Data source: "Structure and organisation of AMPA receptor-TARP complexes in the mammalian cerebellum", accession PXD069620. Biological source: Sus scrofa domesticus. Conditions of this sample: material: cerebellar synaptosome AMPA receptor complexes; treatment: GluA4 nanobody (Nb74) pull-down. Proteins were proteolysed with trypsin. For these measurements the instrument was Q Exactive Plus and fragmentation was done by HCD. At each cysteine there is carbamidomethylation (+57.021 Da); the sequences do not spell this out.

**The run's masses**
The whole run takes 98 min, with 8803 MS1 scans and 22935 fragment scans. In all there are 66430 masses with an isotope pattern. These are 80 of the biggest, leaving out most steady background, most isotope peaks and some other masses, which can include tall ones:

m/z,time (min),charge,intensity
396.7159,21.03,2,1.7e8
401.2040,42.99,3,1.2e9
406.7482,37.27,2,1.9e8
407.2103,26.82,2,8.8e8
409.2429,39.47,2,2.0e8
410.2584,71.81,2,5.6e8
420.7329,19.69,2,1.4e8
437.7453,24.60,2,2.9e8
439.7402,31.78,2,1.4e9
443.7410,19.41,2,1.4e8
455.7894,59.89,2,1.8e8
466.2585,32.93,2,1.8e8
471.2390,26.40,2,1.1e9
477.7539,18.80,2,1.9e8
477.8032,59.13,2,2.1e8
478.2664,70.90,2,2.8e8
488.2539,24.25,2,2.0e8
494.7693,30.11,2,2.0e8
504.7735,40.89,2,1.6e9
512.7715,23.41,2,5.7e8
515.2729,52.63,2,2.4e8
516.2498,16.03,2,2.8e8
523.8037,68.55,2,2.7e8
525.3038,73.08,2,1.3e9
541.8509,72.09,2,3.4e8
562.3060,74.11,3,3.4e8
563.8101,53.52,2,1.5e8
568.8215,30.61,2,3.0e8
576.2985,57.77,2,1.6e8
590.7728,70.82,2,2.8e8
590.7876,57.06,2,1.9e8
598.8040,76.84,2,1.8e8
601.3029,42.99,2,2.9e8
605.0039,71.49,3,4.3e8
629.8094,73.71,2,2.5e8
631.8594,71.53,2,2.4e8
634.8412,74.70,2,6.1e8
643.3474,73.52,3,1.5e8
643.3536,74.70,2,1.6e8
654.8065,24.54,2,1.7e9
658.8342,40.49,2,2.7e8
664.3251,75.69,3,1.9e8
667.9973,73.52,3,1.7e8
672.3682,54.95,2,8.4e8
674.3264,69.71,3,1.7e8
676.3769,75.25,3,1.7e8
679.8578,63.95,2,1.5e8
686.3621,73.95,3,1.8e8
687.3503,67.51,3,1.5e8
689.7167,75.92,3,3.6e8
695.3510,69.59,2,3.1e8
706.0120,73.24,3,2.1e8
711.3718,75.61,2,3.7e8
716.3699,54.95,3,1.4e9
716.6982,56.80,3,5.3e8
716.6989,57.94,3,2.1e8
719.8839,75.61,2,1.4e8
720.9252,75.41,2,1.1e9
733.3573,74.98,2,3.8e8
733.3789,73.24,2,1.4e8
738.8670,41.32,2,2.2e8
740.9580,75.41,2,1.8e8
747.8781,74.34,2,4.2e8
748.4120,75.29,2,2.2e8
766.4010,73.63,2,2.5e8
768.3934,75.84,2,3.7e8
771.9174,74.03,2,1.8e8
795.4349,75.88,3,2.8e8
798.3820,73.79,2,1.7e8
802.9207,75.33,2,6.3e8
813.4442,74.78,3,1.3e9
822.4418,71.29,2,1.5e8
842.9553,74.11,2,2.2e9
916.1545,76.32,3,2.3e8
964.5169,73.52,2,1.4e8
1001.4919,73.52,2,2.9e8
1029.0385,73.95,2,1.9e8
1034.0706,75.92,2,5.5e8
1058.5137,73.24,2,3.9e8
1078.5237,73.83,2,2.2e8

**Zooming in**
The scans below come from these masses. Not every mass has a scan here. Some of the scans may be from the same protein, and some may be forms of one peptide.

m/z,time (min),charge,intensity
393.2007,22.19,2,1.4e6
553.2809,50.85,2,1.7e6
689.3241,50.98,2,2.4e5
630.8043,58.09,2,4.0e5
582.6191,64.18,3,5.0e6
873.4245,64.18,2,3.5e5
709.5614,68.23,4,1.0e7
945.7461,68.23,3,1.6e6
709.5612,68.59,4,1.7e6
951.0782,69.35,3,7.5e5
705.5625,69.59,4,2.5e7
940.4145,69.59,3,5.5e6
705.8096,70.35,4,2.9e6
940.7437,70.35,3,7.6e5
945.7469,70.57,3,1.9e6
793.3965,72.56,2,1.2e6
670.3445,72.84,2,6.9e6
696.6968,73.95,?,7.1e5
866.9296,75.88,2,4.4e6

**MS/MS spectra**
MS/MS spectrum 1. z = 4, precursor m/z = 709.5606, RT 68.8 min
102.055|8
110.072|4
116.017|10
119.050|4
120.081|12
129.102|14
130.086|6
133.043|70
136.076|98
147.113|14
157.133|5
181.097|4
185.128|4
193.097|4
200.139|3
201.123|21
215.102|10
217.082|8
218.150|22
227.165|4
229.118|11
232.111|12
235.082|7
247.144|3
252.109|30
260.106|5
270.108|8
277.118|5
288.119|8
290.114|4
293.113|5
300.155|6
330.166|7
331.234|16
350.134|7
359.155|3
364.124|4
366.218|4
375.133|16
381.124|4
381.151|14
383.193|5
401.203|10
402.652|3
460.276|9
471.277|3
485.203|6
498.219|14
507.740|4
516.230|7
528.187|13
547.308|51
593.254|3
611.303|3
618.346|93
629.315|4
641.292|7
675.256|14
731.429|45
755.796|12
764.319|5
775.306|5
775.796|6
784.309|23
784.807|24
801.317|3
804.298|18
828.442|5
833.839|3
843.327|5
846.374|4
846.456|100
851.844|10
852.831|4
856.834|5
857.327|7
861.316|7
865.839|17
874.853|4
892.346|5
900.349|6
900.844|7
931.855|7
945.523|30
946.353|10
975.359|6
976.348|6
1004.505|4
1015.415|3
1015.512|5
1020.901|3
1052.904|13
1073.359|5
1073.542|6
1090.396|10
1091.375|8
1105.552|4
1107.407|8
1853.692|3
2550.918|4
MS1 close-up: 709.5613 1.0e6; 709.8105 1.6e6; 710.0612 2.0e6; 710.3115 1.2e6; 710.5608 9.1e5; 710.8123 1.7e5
Proposed sequence: NHEM(ox)FEGNDKYEGYCVDLASEIAK (very high, 99%)
Labelled peaks:
147.113 → y1
218.150 → y2
331.234 → y3
460.276 → y4
547.308 → y5
618.346 → y6
731.429 → y7
366.218 → y7^2
846.456 → y8
945.523 → y9
1105.552 → y10
252.109 → b2
381.151 → b3
528.187 → b4
675.256 → b5
804.298 → b6
402.652 → b6^2
861.316 → b7
975.359 → b8
1090.396 → b9
755.796 → b12^2
784.309 → b13^2
865.839 → b14^2
1052.904 → b17^2
129.102 → y1-H2O
130.086 → y1-NH3
200.139 → y2-H2O
201.123 → y2-NH3
828.442 → y8-H2O
235.082 → b2-NH3
364.124 → b3-NH3
1073.359 → b9-NH3
775.306 → b13-H2O^2
775.796 → b13-NH3^2
856.834 → b14-H2O^2
857.327 → b14-NH3^2
157.133 → internal-LA-CO
185.128 → internal-LA
215.102 → internal-VD
217.082 → internal-SE
229.118 → internal-DL
232.111 → internal-CV-CO
260.106 → internal-CV
270.108 → internal-ASE-H2O
277.118 → internal-FE
288.119 → internal-ASE
293.113 → internal-YE
300.155 → internal-DLA
330.166 → internal-SEI
350.134 → internal-YEG
375.133 → internal-CVD
381.124 → internal-GYC
401.203 → internal-LASE
102.055 → imm. E
110.072 → imm. H
120.081 → imm. F
133.043 → imm. C(cam)
136.076 → imm. Y
784.807 → b13^2 iso1

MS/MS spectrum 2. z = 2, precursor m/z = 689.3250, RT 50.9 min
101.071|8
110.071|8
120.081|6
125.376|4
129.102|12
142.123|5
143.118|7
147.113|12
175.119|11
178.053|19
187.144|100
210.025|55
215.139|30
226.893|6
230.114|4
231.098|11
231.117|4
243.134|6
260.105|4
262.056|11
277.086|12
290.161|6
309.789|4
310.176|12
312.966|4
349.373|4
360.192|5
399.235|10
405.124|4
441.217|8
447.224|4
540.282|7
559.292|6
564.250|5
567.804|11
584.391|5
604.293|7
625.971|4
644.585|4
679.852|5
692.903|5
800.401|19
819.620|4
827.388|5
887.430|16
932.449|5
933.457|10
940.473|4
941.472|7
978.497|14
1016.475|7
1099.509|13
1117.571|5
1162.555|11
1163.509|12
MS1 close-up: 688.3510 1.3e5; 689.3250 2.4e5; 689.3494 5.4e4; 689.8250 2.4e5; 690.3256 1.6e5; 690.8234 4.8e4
Proposed sequence: TIM(ox)ESPYVMYK (very high, 99%)
Labelled peaks:
147.113 → y1
310.176 → y2
441.217 → y3
540.282 → y4
800.401 → y6
887.430 → y7
1016.475 → y8
1163.509 → y9
215.139 → b2
129.102 → y1-H2O
1099.509 → y9-CH4SO
187.144 → a2
360.192 → internal-PYV
447.224 → internal-SPYV

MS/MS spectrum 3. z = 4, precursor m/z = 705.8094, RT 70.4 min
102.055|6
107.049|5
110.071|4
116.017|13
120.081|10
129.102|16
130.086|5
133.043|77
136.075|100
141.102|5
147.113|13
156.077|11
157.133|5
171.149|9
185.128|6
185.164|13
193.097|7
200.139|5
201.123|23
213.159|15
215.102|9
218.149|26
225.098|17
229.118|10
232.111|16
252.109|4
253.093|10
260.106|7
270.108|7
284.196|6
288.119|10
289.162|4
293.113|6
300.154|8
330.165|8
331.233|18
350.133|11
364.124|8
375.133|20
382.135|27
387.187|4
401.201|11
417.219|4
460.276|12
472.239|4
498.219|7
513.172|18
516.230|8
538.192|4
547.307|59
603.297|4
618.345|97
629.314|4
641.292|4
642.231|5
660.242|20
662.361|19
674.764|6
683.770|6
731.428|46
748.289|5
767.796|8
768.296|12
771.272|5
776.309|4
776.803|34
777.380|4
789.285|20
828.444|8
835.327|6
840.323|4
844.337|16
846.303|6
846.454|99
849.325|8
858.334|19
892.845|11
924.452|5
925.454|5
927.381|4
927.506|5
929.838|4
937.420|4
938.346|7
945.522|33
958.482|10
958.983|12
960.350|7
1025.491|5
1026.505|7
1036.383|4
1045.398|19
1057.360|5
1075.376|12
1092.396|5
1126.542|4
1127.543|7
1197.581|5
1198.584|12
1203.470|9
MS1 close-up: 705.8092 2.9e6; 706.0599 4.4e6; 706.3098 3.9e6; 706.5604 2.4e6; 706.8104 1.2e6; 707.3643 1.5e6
Against scan 1, this peptide measures about 15.00 Da lighter. Recurring here: that scan's y2, y3, y4, y5, y6, y7, y8 and y9. Shifted by that mass: that scan's b4 to 513.172, b5 to 660.242, b6 to 789.285, b7 to 846.303, b8 to 960.350.
Proposed sequence: N(deam)HEMFEGNDKYEGYCVDLASEIAK (very high, 98%)
Labelled peaks:
147.113 → y1
218.149 → y2
331.233 → y3
460.276 → y4
547.307 → y5
618.345 → y6
731.428 → y7
846.454 → y8
945.522 → y9
253.093 → b2
382.135 → b3
513.172 → b4
660.242 → b5
789.285 → b6
846.303 → b7
960.350 → b8
1075.376 → b9
538.192 → b9^2
1203.470 → b10
683.770 → b11^2
748.289 → b12^2
776.803 → b13^2
858.334 → b14^2
938.346 → b15^2
1045.398 → b17^2
129.102 → y1-H2O
130.086 → y1-NH3
200.139 → y2-H2O
201.123 → y2-NH3
828.444 → y8-H2O
927.506 → y9-H2O
364.124 → b3-H2O
642.231 → b5-H2O
771.272 → b6-H2O
1057.360 → b9-H2O
674.764 → b11-H2O^2
767.796 → b13-H2O^2
768.296 → b13-NH3^2
849.325 → b14-H2O^2
929.838 → b15-NH3^2
1036.383 → b17-H2O^2
225.098 → a2
157.133 → internal-LA-CO
185.128 → internal-LA
215.102 → internal-VD
229.118 → internal-DL
232.111 → internal-CV-CO
260.106 → internal-CV
270.108 → internal-ASE-H2O
288.119 → internal-ASE
293.113 → internal-YE
300.154 → internal-DLA
330.165 → internal-SEI
350.133 → internal-YEG
375.133 → internal-CVD
387.187 → internal-DLAS
401.201 → internal-LASE
102.055 → imm. E
110.071 → imm. H
120.081 → imm. F
133.043 → imm. C(cam)
136.075 → imm. Y

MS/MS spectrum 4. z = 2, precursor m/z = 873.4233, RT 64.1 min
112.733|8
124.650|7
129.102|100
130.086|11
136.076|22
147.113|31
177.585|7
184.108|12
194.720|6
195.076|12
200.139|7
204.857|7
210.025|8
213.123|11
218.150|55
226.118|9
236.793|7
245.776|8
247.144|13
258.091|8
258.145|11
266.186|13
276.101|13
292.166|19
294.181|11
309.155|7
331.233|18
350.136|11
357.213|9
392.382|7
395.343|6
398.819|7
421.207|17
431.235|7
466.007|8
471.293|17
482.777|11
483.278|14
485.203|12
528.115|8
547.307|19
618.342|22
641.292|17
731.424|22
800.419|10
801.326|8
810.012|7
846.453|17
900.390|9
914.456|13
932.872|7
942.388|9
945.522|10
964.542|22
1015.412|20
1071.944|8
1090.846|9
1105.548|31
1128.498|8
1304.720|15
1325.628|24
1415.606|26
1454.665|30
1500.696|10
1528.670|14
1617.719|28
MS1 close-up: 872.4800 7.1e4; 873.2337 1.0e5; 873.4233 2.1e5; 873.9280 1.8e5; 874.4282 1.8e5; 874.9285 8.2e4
Relative to scan 3, the neutral mass is about 1074.38 Da lighter. The peaks in common include scan 3's y1, y2, y3, y5, y6, y7, y8 and y9.
Proposed sequence: KYEGYCVDLASEIAK (very high, 99%)
Labelled peaks:
147.113 → y1
218.150 → y2
331.233 → y3
547.307 → y5
618.342 → y6
731.424 → y7
846.453 → y8
945.522 → y9
1105.548 → y10
1325.628 → y12
1454.665 → y13
1617.719 → y14
292.166 → b2
421.207 → b3
641.292 → b5
801.326 → b6
900.390 → b7
1015.412 → b8
1128.498 → b9
1415.606 → b12
1528.670 → b13
129.102 → y1-H2O
130.086 → y1-NH3
200.139 → y2-H2O
357.213 → y7-H2O^2
1500.696 → a13
350.136 → internal-YEG
136.076 → imm. Y

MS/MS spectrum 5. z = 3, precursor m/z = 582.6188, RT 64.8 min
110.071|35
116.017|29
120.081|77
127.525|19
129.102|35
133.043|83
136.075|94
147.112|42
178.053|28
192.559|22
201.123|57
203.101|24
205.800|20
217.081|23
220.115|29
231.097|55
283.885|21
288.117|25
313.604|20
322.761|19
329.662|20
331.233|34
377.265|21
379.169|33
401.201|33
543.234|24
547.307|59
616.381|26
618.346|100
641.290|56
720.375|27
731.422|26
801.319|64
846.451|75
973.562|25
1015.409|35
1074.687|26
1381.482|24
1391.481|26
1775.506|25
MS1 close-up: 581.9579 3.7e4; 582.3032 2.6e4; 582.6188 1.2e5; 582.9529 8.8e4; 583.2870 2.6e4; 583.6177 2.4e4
Same neutral mass as scan 4, at another charge. Recurring here: that scan's b6, b8, y1, y3, y5, y6, y7 and y8.
Proposed sequence: KYEGYCVDLASEIAK (very high, 99%)
Labelled peaks:
147.112 → y1
331.233 → y3
547.307 → y5
618.346 → y6
731.422 → y7
846.451 → y8
641.290 → b5
801.319 → b6
1015.409 → b8
129.102 → y1-H2O
201.123 → y2-NH3
217.081 → internal-SE
288.117 → internal-ASE
401.201 → internal-LASE
133.043 → imm. C(cam)
136.075 → imm. Y

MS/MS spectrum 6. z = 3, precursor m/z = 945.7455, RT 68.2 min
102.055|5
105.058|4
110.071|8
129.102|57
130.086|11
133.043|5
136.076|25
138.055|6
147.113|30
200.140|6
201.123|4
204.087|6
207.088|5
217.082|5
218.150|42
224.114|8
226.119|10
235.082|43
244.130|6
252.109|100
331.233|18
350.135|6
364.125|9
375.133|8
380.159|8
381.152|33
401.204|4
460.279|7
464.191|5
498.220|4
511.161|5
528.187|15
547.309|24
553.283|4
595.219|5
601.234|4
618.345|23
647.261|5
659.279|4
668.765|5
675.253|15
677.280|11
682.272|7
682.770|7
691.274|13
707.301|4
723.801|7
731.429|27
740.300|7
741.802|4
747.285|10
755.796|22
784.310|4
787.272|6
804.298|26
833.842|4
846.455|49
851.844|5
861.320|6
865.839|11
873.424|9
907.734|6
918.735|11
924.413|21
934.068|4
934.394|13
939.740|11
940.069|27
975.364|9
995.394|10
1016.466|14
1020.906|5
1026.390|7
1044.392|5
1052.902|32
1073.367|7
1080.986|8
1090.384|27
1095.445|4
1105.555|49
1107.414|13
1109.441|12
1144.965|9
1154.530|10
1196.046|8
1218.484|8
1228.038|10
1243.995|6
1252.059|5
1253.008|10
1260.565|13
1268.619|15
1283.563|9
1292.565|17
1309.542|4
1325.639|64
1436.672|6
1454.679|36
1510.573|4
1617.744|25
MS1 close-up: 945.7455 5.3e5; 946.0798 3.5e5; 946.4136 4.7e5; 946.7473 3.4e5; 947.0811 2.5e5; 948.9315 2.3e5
The same neutral mass as scan 1, at another charge. The peaks in common include that scan's y2, y3, y4, y5, y6, y7, y8 and y10.
Proposed sequence: NHEM(ox)FEGNDKYEGYCVDLASEIAK (very high, 99%)
Labelled peaks:
147.113 → y1
218.150 → y2
331.233 → y3
460.279 → y4
547.309 → y5
618.345 → y6
731.429 → y7
846.455 → y8
1105.555 → y10
553.283 → y10^2
1268.619 → y11
1325.639 → y12
1454.679 → y13
1617.744 → y14
873.424 → y15^2
1016.466 → y18^2
1080.986 → y19^2
1154.530 → y20^2
1228.038 → y21^2
1292.565 → y22^2
907.734 → y23^3
252.109 → b2
381.152 → b3
528.187 → b4
675.253 → b5
804.298 → b6
861.320 → b7
975.364 → b8
1090.384 → b9
1218.484 → b10
691.274 → b11^2
755.796 → b12^2
784.310 → b13^2
865.839 → b14^2
995.394 → b16^2
1052.902 → b17^2
1109.441 → b18^2
1144.965 → b19^2
1253.008 → b21^2
1309.542 → b22^2
129.102 → y1-H2O
130.086 → y1-NH3
200.140 → y2-H2O
201.123 → y2-NH3
1436.672 → y13-H2O
1196.046 → y21-CH4SO^2
1260.565 → y22-CH4SO^2
1283.563 → y22-H2O^2
235.082 → b2-NH3
364.125 → b3-NH3
464.191 → b4-CH4SO
511.161 → b4-NH3
740.300 → b6-CH4SO
787.272 → b6-NH3
1026.390 → b9-CH4SO
1073.367 → b9-NH3
601.234 → b10-NH3^2
682.272 → b11-H2O^2
682.770 → b11-NH3^2
747.285 → b12-NH3^2
1044.392 → b17-NH3^2
1243.995 → b21-H2O^2
224.114 → a2
647.261 → a5
924.413 → precursor-CH4SO^3
939.740 → precursor-H2O^3
940.069 → precursor-NH3^3
217.082 → internal-SE
244.130 → internal-DK
350.135 → internal-YEG
375.133 → internal-CVD
401.204 → internal-LASE
102.055 → imm. E
110.071 → imm. H
133.043 → imm. C(cam)
136.076 → imm. Y

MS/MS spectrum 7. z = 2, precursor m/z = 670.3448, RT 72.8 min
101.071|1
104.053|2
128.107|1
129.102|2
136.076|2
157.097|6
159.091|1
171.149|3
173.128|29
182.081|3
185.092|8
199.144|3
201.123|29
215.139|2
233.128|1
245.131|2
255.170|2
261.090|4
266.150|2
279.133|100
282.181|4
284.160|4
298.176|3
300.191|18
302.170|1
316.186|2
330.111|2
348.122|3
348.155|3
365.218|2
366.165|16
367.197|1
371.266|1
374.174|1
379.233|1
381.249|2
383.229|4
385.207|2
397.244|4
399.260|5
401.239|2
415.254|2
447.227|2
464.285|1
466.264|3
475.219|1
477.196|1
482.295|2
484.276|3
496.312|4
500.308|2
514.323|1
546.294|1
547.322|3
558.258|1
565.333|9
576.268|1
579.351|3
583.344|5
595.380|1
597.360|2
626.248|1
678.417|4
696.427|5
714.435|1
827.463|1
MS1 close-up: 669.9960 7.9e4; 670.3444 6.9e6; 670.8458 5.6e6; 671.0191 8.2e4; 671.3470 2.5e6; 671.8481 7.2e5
Proposed sequence: TVVVTTIMESPY (very high, 99%)
Labelled peaks:
182.081 → y1
279.133 → y2
366.165 → y3
626.248 → y5
201.123 → b2
300.191 → b3
399.260 → b4
500.308 → b5
714.435 → b7
348.155 → y3-H2O
477.196 → y4-H2O
282.181 → b3-H2O
381.249 → b4-H2O
482.295 → b5-H2O
583.344 → b6-H2O
696.427 → b7-H2O
827.463 → b8-H2O
173.128 → a2
371.266 → a4
157.097 → internal-SP-CO
171.149 → internal-VV-CO
185.092 → internal-SP
199.144 → internal-VV
215.139 → internal-TI
245.131 → internal-IM
261.090 → internal-ME
284.160 → internal-VTT-H2O
298.176 → internal-TTI-H2O
302.170 → internal-VTT
316.186 → internal-TTI
330.111 → internal-MES-H2O
348.122 → internal-MES
374.174 → internal-IME
401.239 → internal-VVTT
415.254 → internal-VTTI
447.227 → internal-TTIM
475.219 → internal-TIME
104.053 → imm. M
136.076 → imm. Y

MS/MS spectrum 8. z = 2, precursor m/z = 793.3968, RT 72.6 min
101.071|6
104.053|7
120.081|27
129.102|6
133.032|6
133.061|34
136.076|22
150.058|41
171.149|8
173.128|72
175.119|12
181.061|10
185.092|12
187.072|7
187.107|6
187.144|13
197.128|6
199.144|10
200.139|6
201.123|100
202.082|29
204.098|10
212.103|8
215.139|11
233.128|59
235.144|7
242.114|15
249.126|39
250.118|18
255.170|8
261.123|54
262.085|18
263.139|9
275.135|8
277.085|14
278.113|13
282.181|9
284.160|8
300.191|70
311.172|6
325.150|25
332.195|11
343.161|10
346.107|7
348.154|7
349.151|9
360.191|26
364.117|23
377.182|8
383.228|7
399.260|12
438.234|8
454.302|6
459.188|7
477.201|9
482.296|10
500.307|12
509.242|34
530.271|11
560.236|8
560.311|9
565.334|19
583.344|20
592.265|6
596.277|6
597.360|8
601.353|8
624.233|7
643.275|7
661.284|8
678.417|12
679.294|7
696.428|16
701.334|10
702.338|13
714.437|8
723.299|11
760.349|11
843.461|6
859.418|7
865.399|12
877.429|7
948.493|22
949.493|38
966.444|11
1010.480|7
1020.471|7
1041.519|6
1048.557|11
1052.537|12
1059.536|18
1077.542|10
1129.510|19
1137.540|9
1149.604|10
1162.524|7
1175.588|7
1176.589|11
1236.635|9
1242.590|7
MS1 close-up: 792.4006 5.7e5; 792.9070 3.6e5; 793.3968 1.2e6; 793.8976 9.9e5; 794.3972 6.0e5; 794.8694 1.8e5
Relative to scan 7, this peptide measures about 246.10 Da heavier. Recurring here: scan 7's b2, b3, b4, b5 and b7.
Proposed sequence: TVVVTTIM(ox)ESPYVM (very high, 99%)
Labelled peaks:
150.058 → y1
249.126 → y2
509.242 → y4
596.277 → y5
201.123 → b2
300.191 → b3
399.260 → b4
500.307 → b5
601.353 → b6
714.437 → b7
1077.542 → b10
282.181 → b3-H2O
482.296 → b5-H2O
583.344 → b6-H2O
696.428 → b7-H2O
843.461 → b8-H2O
1059.536 → b10-H2O
173.128 → a2
346.107 → internal-M(ox)ES-H2O
348.154 → internal-SPY
360.191 → internal-PYV
364.117 → internal-M(ox)ES
477.201 → internal-IM(ox)ES
104.053 → imm. M
136.076 → imm. Y

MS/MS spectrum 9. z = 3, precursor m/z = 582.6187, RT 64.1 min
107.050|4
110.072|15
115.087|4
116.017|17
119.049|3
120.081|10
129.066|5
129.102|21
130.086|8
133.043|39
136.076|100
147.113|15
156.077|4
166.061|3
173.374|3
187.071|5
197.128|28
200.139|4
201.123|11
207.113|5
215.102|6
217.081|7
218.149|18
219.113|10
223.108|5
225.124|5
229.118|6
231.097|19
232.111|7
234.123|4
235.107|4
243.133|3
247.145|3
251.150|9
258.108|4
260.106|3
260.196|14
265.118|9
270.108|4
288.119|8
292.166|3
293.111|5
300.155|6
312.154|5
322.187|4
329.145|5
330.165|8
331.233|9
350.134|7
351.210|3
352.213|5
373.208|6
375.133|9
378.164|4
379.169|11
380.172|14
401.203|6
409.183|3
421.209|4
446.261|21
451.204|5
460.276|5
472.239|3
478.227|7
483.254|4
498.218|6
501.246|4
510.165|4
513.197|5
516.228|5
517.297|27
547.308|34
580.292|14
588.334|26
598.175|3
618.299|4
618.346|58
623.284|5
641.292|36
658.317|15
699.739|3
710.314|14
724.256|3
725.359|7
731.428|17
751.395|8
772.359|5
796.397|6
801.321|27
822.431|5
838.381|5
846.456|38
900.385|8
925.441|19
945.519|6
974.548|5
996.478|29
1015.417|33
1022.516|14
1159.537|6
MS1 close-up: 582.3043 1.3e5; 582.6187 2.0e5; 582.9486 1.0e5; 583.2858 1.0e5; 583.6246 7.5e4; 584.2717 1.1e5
The same precursor as scan 5. Shared peaks include that scan's b6, b8, y1, y3, y5, y6, y7 and y8.
Proposed sequence: KYEGYCVDLASEIAK (very high, 99%)
Labelled peaks:
147.113 → y1
218.149 → y2
331.233 → y3
460.276 → y4
547.308 → y5
618.346 → y6
731.428 → y7
846.456 → y8
945.519 → y9
292.166 → b2
421.209 → b3
478.227 → b4
641.292 → b5
801.321 → b6
900.385 → b7
1015.417 → b8
129.102 → y1-H2O
130.086 → y1-NH3
200.139 → y2-H2O
201.123 → y2-NH3
623.284 → b5-H2O
270.108 → internal-ASE-H2O
288.119 → internal-ASE
300.155 → internal-DLA
312.154 → internal-SEI-H2O
330.165 → internal-SEI
350.134 → internal-YEG
375.133 → internal-CVD
401.203 → internal-LASE
510.165 → internal-EGYC
513.197 → internal-YEGY
133.043 → imm. C(cam)
136.076 → imm. Y

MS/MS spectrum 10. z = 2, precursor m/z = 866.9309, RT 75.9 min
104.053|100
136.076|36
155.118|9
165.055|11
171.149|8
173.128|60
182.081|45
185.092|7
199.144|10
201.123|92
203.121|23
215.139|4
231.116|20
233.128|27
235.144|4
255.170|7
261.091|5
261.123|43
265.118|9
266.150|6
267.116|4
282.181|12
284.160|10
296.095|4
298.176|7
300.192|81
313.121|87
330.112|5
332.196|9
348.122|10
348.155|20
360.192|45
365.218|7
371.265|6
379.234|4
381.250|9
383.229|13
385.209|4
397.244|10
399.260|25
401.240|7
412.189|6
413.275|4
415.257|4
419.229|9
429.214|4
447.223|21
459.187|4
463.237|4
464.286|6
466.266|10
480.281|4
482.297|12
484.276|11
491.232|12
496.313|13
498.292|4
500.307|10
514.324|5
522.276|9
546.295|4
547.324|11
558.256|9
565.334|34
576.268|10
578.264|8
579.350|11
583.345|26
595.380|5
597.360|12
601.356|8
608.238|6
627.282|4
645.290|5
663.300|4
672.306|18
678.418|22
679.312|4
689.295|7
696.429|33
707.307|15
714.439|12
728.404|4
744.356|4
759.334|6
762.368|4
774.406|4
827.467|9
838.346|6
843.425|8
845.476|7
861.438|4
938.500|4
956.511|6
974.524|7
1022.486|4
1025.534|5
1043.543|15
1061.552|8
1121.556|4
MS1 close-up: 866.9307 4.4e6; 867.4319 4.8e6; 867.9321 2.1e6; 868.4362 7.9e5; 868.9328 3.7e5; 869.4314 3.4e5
Compared with scan 7, this peptide measures about 393.17 Da heavier. The peaks in common include that scan's b2, b3, b4, b5, b7 and y1. Shifted by that mass: scan 7's y2 to 672.306 (y5 here), y3 to 759.334 (y6 here).
Proposed sequence: TVVVTTIMESPYVMY (very high, 99%)
Labelled peaks:
182.081 → y1
313.121 → y2
412.189 → y3
672.306 → y5
759.334 → y6
201.123 → b2
300.192 → b3
399.260 → b4
500.307 → b5
601.356 → b6
714.439 → b7
845.476 → b8
974.524 → b9
1061.552 → b10
282.181 → b3-H2O
381.250 → b4-H2O
482.297 → b5-H2O
583.345 → b6-H2O
696.429 → b7-H2O
827.467 → b8-H2O
956.511 → b9-H2O
1043.543 → b10-H2O
173.128 → a2
371.265 → a4
171.149 → internal-VV-CO
185.092 → internal-SP
199.144 → internal-VV
203.121 → internal-VM-CO
215.139 → internal-TI
231.116 → internal-VM
233.128 → internal-PY-CO
261.091 → internal-ME
261.123 → internal-PY
330.112 → internal-MES-H2O
348.122 → internal-MES
348.155 → internal-SPY
360.192 → internal-PYV
401.240 → internal-VVTT
415.257 → internal-VTTI
447.223 → internal-TTIM
491.232 → internal-PYVM
104.053 → imm. M
136.076 → imm. Y

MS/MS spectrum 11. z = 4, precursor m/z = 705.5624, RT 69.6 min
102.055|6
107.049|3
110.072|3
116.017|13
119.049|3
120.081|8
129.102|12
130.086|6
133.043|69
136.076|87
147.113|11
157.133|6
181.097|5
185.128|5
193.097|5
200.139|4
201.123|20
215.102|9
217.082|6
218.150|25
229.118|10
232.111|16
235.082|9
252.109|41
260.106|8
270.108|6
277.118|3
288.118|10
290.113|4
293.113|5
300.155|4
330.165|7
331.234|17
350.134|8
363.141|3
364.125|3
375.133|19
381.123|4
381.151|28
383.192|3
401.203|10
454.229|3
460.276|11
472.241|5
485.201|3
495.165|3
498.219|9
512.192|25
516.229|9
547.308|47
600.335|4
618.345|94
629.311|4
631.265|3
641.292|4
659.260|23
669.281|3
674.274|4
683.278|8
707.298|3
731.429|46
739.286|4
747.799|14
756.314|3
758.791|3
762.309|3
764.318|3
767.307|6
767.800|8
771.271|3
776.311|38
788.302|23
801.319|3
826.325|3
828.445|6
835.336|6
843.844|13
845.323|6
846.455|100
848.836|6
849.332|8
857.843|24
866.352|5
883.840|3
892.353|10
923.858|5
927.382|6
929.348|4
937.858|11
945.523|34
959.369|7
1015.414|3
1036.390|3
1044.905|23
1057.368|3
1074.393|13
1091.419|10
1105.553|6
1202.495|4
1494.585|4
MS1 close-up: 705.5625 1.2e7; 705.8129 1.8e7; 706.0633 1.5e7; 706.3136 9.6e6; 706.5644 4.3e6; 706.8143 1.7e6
Against scan 3, the neutral mass is about 0.99 Da lighter. The peaks in common include that scan's y2, y3, y4, y5, y6, y7, y8 and y9. Moved by the same mass: scan 3's b2 to 252.109, b3 to 381.151, b4 to 512.192, b5 to 659.260, b6 to 788.302.
Proposed sequence: NHEMFEGNDKYEGYCVDLASEIAK (very high, 99%)
Labelled peaks:
147.113 → y1
218.150 → y2
331.234 → y3
460.276 → y4
547.308 → y5
618.345 → y6
731.429 → y7
846.455 → y8
945.523 → y9
1105.553 → y10
252.109 → b2
381.151 → b3
512.192 → b4
659.260 → b5
788.302 → b6
845.323 → b7
959.369 → b8
1074.393 → b9
1202.495 → b10
683.278 → b11^2
1494.585 → b12
747.799 → b12^2
776.311 → b13^2
857.843 → b14^2
937.858 → b15^2
1044.905 → b17^2
129.102 → y1-H2O
130.086 → y1-NH3
200.139 → y2-H2O
201.123 → y2-NH3
600.335 → y6-H2O
828.445 → y8-H2O
235.082 → b2-NH3
363.141 → b3-H2O
364.125 → b3-NH3
495.165 → b4-NH3
771.271 → b6-NH3
1057.368 → b9-NH3
674.274 → b11-H2O^2
739.286 → b12-NH3^2
767.307 → b13-H2O^2
767.800 → b13-NH3^2
848.836 → b14-H2O^2
849.332 → b14-NH3^2
929.348 → b15-NH3^2
1036.390 → b17-NH3^2
631.265 → a5
157.133 → internal-LA-CO
185.128 → internal-LA
215.102 → internal-VD
217.082 → internal-SE
229.118 → internal-DL
232.111 → internal-CV-CO
260.106 → internal-CV
270.108 → internal-ASE-H2O
277.118 → internal-FE
288.118 → internal-ASE
293.113 → internal-YE
300.155 → internal-DLA
330.165 → internal-SEI
350.134 → internal-YEG
375.133 → internal-CVD
381.123 → internal-GYC
401.203 → internal-LASE
102.055 → imm. E
110.072 → imm. H
120.081 → imm. F
133.043 → imm. C(cam)
136.076 → imm. Y

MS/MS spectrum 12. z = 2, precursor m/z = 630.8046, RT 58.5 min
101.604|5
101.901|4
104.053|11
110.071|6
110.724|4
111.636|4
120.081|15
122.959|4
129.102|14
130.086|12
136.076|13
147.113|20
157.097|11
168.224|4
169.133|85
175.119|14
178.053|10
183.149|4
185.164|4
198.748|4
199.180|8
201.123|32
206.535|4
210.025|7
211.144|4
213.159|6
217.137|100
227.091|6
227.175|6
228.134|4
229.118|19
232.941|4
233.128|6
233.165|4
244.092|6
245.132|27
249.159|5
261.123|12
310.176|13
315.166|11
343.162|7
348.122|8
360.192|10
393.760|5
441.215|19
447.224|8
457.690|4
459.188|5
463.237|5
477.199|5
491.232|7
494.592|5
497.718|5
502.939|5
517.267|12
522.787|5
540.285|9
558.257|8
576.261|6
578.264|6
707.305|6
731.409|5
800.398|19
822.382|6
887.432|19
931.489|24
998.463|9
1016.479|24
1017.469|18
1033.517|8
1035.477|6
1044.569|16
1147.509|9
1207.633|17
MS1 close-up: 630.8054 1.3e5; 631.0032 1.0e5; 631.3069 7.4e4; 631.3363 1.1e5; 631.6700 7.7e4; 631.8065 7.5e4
Compared with scan 2, the neutral mass is about 117.04 Da lighter. Shared peaks include that scan's y1, y2, y3, y4, y6, y7 and y8.
Proposed sequence: IMESPYVMYK (very high, 99%)
Labelled peaks:
147.113 → y1
310.176 → y2
441.215 → y3
540.285 → y4
800.398 → y6
887.432 → y7
1016.479 → y8
1147.509 → y9
245.132 → b2
558.257 → b5
129.102 → y1-H2O
130.086 → y1-NH3
998.463 → y8-H2O
217.137 → a2
348.122 → internal-MES
360.192 → internal-PYV
447.224 → internal-SPYV
477.199 → internal-ESPY
491.232 → internal-PYVM
104.053 → imm. M
136.076 → imm. Y

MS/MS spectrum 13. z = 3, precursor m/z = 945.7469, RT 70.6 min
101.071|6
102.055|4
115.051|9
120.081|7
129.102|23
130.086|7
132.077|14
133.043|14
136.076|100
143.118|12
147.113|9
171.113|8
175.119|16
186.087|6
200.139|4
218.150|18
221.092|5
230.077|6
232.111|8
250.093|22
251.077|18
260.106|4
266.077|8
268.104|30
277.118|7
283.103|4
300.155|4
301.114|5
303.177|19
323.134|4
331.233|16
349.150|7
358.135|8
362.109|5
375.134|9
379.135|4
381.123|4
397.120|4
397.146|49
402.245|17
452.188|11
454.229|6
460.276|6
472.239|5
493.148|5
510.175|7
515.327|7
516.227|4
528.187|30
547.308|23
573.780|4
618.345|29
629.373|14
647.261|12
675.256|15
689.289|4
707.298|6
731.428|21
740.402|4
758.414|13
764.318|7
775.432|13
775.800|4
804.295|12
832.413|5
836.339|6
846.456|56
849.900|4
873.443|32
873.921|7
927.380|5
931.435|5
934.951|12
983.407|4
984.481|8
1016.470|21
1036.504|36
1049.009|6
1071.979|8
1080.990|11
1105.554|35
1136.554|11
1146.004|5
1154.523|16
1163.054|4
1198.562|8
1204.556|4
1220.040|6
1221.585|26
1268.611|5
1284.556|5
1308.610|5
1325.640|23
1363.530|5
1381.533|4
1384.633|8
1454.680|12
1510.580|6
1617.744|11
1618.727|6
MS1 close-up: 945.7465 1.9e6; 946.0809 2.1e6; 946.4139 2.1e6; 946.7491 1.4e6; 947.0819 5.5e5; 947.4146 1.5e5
Same precursor as scan 6, but 2 min later. A modification may sit on another residue here, which would move the fragments between the two sites. Recurring here: scan 6's y10, y11, y12, y13, y14, y18^2, y19^2 and y20^2.
Proposed sequence: NH(ox)EMFEGNDKYEGYCVDLASEIAK (very high, 99%)
Labelled peaks:
147.113 → y1
218.150 → y2
331.233 → y3
460.276 → y4
547.308 → y5
618.345 → y6
731.428 → y7
846.456 → y8
1105.554 → y10
1268.611 → y11
1325.640 → y12
1454.680 → y13
1617.744 → y14
1016.470 → y18^2
1080.990 → y19^2
1154.523 → y20^2
1220.040 → y21^2
1284.556 → y22^2
268.104 → b2
397.146 → b3
528.187 → b4
675.256 → b5
804.295 → b6
1510.580 → b12
129.102 → y1-H2O
130.086 → y1-NH3
200.139 → y2-H2O
1308.610 → y12-NH3
1071.979 → y19-H2O^2
1146.004 → y20-NH3^2
250.093 → b2-H2O
251.077 → b2-NH3
379.135 → b3-H2O
510.175 → b4-H2O
1363.530 → b11-H2O
775.800 → b13-NH3^2
647.261 → a5
221.092 → internal-GY
230.077 → internal-ND
232.111 → internal-CV-CO
260.106 → internal-CV
277.118 → internal-FE
283.103 → internal-H(ox)E
300.155 → internal-DLA
301.114 → internal-EGN
375.134 → internal-CVD
381.123 → internal-GYC
102.055 → imm. E
120.081 → imm. F
133.043 → imm. C(cam)
136.076 → imm. Y

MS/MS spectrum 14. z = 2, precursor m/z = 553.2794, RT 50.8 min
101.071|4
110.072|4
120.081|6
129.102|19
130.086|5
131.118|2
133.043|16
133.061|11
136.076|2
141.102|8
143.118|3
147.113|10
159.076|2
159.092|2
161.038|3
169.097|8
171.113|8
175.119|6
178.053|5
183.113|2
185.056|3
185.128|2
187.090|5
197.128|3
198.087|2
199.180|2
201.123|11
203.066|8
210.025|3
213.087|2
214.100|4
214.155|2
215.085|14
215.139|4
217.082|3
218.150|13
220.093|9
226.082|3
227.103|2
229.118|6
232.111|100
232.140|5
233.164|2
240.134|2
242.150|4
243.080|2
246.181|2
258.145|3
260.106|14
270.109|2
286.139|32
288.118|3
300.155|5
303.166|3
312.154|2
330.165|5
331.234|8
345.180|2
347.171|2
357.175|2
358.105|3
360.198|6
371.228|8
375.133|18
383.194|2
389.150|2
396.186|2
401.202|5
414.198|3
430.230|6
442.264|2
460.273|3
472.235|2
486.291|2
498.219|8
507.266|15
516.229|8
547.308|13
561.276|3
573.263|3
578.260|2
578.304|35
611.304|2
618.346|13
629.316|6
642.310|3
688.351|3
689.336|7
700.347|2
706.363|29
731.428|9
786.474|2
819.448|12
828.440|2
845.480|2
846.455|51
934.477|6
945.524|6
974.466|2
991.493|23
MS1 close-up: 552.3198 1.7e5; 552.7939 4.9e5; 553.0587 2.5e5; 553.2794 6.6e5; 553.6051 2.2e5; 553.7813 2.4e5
Against scan 4, the neutral mass is about 640.29 Da lighter. The peaks in common include that scan's y1, y2, y3, y5, y6, y7, y8 and y9. Shifted by that mass: scan 4's b7 to 260.106 (b2 here), b8 to 375.133 (b3 here).
Proposed sequence: CVDLASEIAK (very high, 99%)
Labelled peaks:
147.113 → y1
218.150 → y2
331.234 → y3
460.273 → y4
547.308 → y5
618.346 → y6
731.428 → y7
846.455 → y8
945.524 → y9
260.106 → b2
375.133 → b3
129.102 → y1-H2O
130.086 → y1-NH3
201.123 → y2-NH3
442.264 → y4-H2O
828.440 → y8-H2O
133.043 → a1
232.111 → a2
270.109 → internal-ASE-H2O
288.118 → internal-ASE
300.155 → internal-DLA
312.154 → internal-SEI-H2O
330.165 → internal-SEI
401.202 → internal-LASE

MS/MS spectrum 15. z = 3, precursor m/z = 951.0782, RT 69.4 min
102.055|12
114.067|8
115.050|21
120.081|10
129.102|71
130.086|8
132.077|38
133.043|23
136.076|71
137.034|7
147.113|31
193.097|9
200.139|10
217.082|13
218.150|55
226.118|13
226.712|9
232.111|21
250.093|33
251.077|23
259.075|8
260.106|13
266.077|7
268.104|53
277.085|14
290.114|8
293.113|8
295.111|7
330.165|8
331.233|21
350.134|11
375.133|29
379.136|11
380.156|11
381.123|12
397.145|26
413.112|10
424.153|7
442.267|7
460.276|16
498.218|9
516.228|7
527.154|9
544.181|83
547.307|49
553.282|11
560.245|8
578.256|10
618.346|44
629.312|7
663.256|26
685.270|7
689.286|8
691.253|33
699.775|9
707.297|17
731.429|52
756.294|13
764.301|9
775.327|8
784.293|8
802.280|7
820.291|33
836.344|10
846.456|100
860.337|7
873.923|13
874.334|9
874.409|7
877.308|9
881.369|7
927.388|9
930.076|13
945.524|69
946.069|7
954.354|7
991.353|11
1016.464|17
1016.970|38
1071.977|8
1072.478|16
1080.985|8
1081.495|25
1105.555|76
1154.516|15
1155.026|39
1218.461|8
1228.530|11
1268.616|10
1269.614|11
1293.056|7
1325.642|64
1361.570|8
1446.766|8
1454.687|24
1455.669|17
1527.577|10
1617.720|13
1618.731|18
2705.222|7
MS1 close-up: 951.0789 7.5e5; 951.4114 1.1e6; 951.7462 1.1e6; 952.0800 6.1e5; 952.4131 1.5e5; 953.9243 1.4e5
Relative to scan 13, the neutral mass is about 15.99 Da heavier. Recurring here: scan 13's y8, y10, y11, y12, y13, y18^2, y19^2 and y20^2. Moved by the same mass: scan 13's b4 to 544.181, b5 to 691.253, b6 to 820.291.
Proposed sequence: NH(ox)EM(ox)FEGNDKYEGYCVDLASEIAK (moderate, 75%) or other (very low, 25%)
Labelled peaks:
147.113 → y1
218.150 → y2
331.233 → y3
460.276 → y4
547.307 → y5
618.346 → y6
731.429 → y7
846.456 → y8
945.524 → y9
1105.555 → y10
553.282 → y10^2
1268.616 → y11
1325.642 → y12
1454.687 → y13
1016.464 → y18^2
1080.985 → y19^2
1154.516 → y20^2
268.104 → b2
397.145 → b3
544.181 → b4
691.253 → b5
820.291 → b6
877.308 → b7
991.353 → b8
129.102 → y1-H2O
130.086 → y1-NH3
200.139 → y2-H2O
442.267 → y4-H2O
1071.977 → y19-H2O^2
1072.478 → y19-NH3^2
250.093 → b2-H2O
251.077 → b2-NH3
379.136 → b3-H2O
527.154 → b4-NH3
756.294 → b6-CH4SO
802.280 → b6-H2O
663.256 → a5
217.082 → internal-SE
232.111 → internal-CV-CO
259.075 → internal-EM(ox)-H2O
260.106 → internal-CV
277.085 → internal-EM(ox)
293.113 → internal-YE
295.111 → internal-M(ox)F
330.165 → internal-SEI
350.134 → internal-YEG
375.133 → internal-CVD
381.123 → internal-GYC
424.153 → internal-EM(ox)F
102.055 → imm. E
120.081 → imm. F
133.043 → imm. C(cam)
136.076 → imm. Y
1016.970 → y18^2 iso1
1155.026 → y20^2 iso1
1269.614 → y11 iso1

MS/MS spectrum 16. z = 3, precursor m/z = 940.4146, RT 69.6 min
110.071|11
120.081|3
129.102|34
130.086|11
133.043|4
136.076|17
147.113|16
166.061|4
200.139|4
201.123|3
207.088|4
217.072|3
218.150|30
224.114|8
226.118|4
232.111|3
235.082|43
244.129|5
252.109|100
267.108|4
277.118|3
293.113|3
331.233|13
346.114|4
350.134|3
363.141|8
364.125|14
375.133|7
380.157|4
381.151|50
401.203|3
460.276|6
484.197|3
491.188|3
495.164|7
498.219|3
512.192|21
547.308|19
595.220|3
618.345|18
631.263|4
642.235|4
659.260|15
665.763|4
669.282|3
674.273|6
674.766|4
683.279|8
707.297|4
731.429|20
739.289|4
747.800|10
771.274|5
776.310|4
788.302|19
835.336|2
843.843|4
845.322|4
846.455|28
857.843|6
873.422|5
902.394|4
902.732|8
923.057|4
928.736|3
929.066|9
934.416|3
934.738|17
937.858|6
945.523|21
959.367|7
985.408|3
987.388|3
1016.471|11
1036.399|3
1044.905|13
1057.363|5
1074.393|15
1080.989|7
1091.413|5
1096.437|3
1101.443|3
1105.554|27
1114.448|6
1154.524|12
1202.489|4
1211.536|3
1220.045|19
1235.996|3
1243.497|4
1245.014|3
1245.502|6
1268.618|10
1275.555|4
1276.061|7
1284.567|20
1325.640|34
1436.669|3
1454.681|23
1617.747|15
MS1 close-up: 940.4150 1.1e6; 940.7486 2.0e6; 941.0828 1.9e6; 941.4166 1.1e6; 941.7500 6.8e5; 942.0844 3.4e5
The same neutral mass as scan 11, in a different charge state and at about the same time. The peaks in common include scan 11's y3, y4, y5, y6, y7, y8, y9 and y10.
Proposed sequence: NHEMFEGNDKYEGYCVDLASEIAK (very high, 99%)
Labelled peaks:
147.113 → y1
218.150 → y2
331.233 → y3
460.276 → y4
547.308 → y5
618.345 → y6
731.429 → y7
846.455 → y8
945.523 → y9
1105.554 → y10
1268.618 → y11
1325.640 → y12
1454.681 → y13
1617.747 → y14
873.422 → y15^2
1016.471 → y18^2
1080.989 → y19^2
1154.524 → y20^2
1220.045 → y21^2
1284.567 → y22^2
902.394 → y23^3
252.109 → b2
381.151 → b3
512.192 → b4
659.260 → b5
788.302 → b6
845.322 → b7
959.367 → b8
1074.393 → b9
1202.489 → b10
683.279 → b11^2
747.800 → b12^2
776.310 → b13^2
857.843 → b14^2
937.858 → b15^2
987.388 → b16^2
1044.905 → b17^2
1101.443 → b18^2
1245.014 → b21^2
129.102 → y1-H2O
130.086 → y1-NH3
200.139 → y2-H2O
201.123 → y2-NH3
1436.669 → y13-H2O
1211.536 → y21-NH3^2
1275.555 → y22-H2O^2
1276.061 → y22-NH3^2
235.082 → b2-NH3
363.141 → b3-H2O
364.125 → b3-NH3
495.164 → b4-NH3
642.235 → b5-NH3
771.274 → b6-NH3
1057.363 → b9-NH3
674.273 → b11-H2O^2
674.766 → b11-NH3^2
739.289 → b12-NH3^2
1036.399 → b17-NH3^2
1235.996 → b21-H2O^2
224.114 → a2
484.197 → a4
631.263 → a5
934.416 → precursor-H2O^3
934.738 → precursor-NH3^3
244.129 → internal-DK
267.108 → internal-HE
277.118 → internal-FE
293.113 → internal-YE
350.134 → internal-YEG
375.133 → internal-CVD
401.203 → internal-LASE
110.071 → imm. H
120.081 → imm. F
133.043 → imm. C(cam)
136.076 → imm. Y
902.732 → y23^3 iso1

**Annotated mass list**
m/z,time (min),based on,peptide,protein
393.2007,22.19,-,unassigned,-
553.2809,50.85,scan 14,CVDLASEIAK,Glutamate receptor (A0A480ECV5)
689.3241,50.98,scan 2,TIM(ox)ESPYVMYK,Glutamate receptor (A0A480ECV5)
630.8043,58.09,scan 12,IMESPYVMYK,Glutamate receptor (A0A480ECV5)
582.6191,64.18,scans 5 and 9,KYEGYCVDLASEIAK,Glutamate receptor (A0A480ECV5)
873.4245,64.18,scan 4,KYEGYCVDLASEIAK,Glutamate receptor (A0A480ECV5)
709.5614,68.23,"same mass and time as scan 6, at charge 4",NHEM(ox)FEGNDKYEGYCVDLASEIAK,Glutamate receptor (A0A480ECV5)
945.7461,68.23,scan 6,NHEM(ox)FEGNDKYEGYCVDLASEIAK,Glutamate receptor (A0A480ECV5)
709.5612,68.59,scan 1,NHEM(ox)FEGNDKYEGYCVDLASEIAK,Glutamate receptor (A0A480ECV5)
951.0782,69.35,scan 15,NH(ox)EM(ox)FEGNDKYEGYCVDLASEIAK (uncertain),"Glutamate receptor (A0A480ECV5), if the peptide is right"
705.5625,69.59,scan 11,NHEMFEGNDKYEGYCVDLASEIAK,Glutamate receptor (A0A480ECV5)
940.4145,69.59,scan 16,NHEMFEGNDKYEGYCVDLASEIAK,Glutamate receptor (A0A480ECV5)
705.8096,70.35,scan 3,N(deam)HEMFEGNDKYEGYCVDLASEIAK,Glutamate receptor (A0A480ECV5)
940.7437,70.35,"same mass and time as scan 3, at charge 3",N(deam)HEMFEGNDKYEGYCVDLASEIAK,Glutamate receptor (A0A480ECV5)
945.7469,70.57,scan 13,NH(ox)EMFEGNDKYEGYCVDLASEIAK,Glutamate receptor (A0A480ECV5)
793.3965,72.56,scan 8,TVVVTTIM(ox)ESPYVM,Glutamate receptor (A0A480ECV5)
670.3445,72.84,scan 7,TVVVTTIMESPY,Glutamate receptor (A0A480ECV5)
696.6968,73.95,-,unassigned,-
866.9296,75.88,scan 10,TVVVTTIMESPYVMY,Glutamate receptor (A0A480ECV5)

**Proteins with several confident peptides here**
- Scans 1, 2, 3, 4, 5, 6, 7, 8, 9, 10, 11, 12, 13, 14 and 16: 8 peptides of Glutamate receptor (A0A480ECV5). These scans cover residues 416-431 and 433-456 of its 902 residues. Scan 15 may belong here too.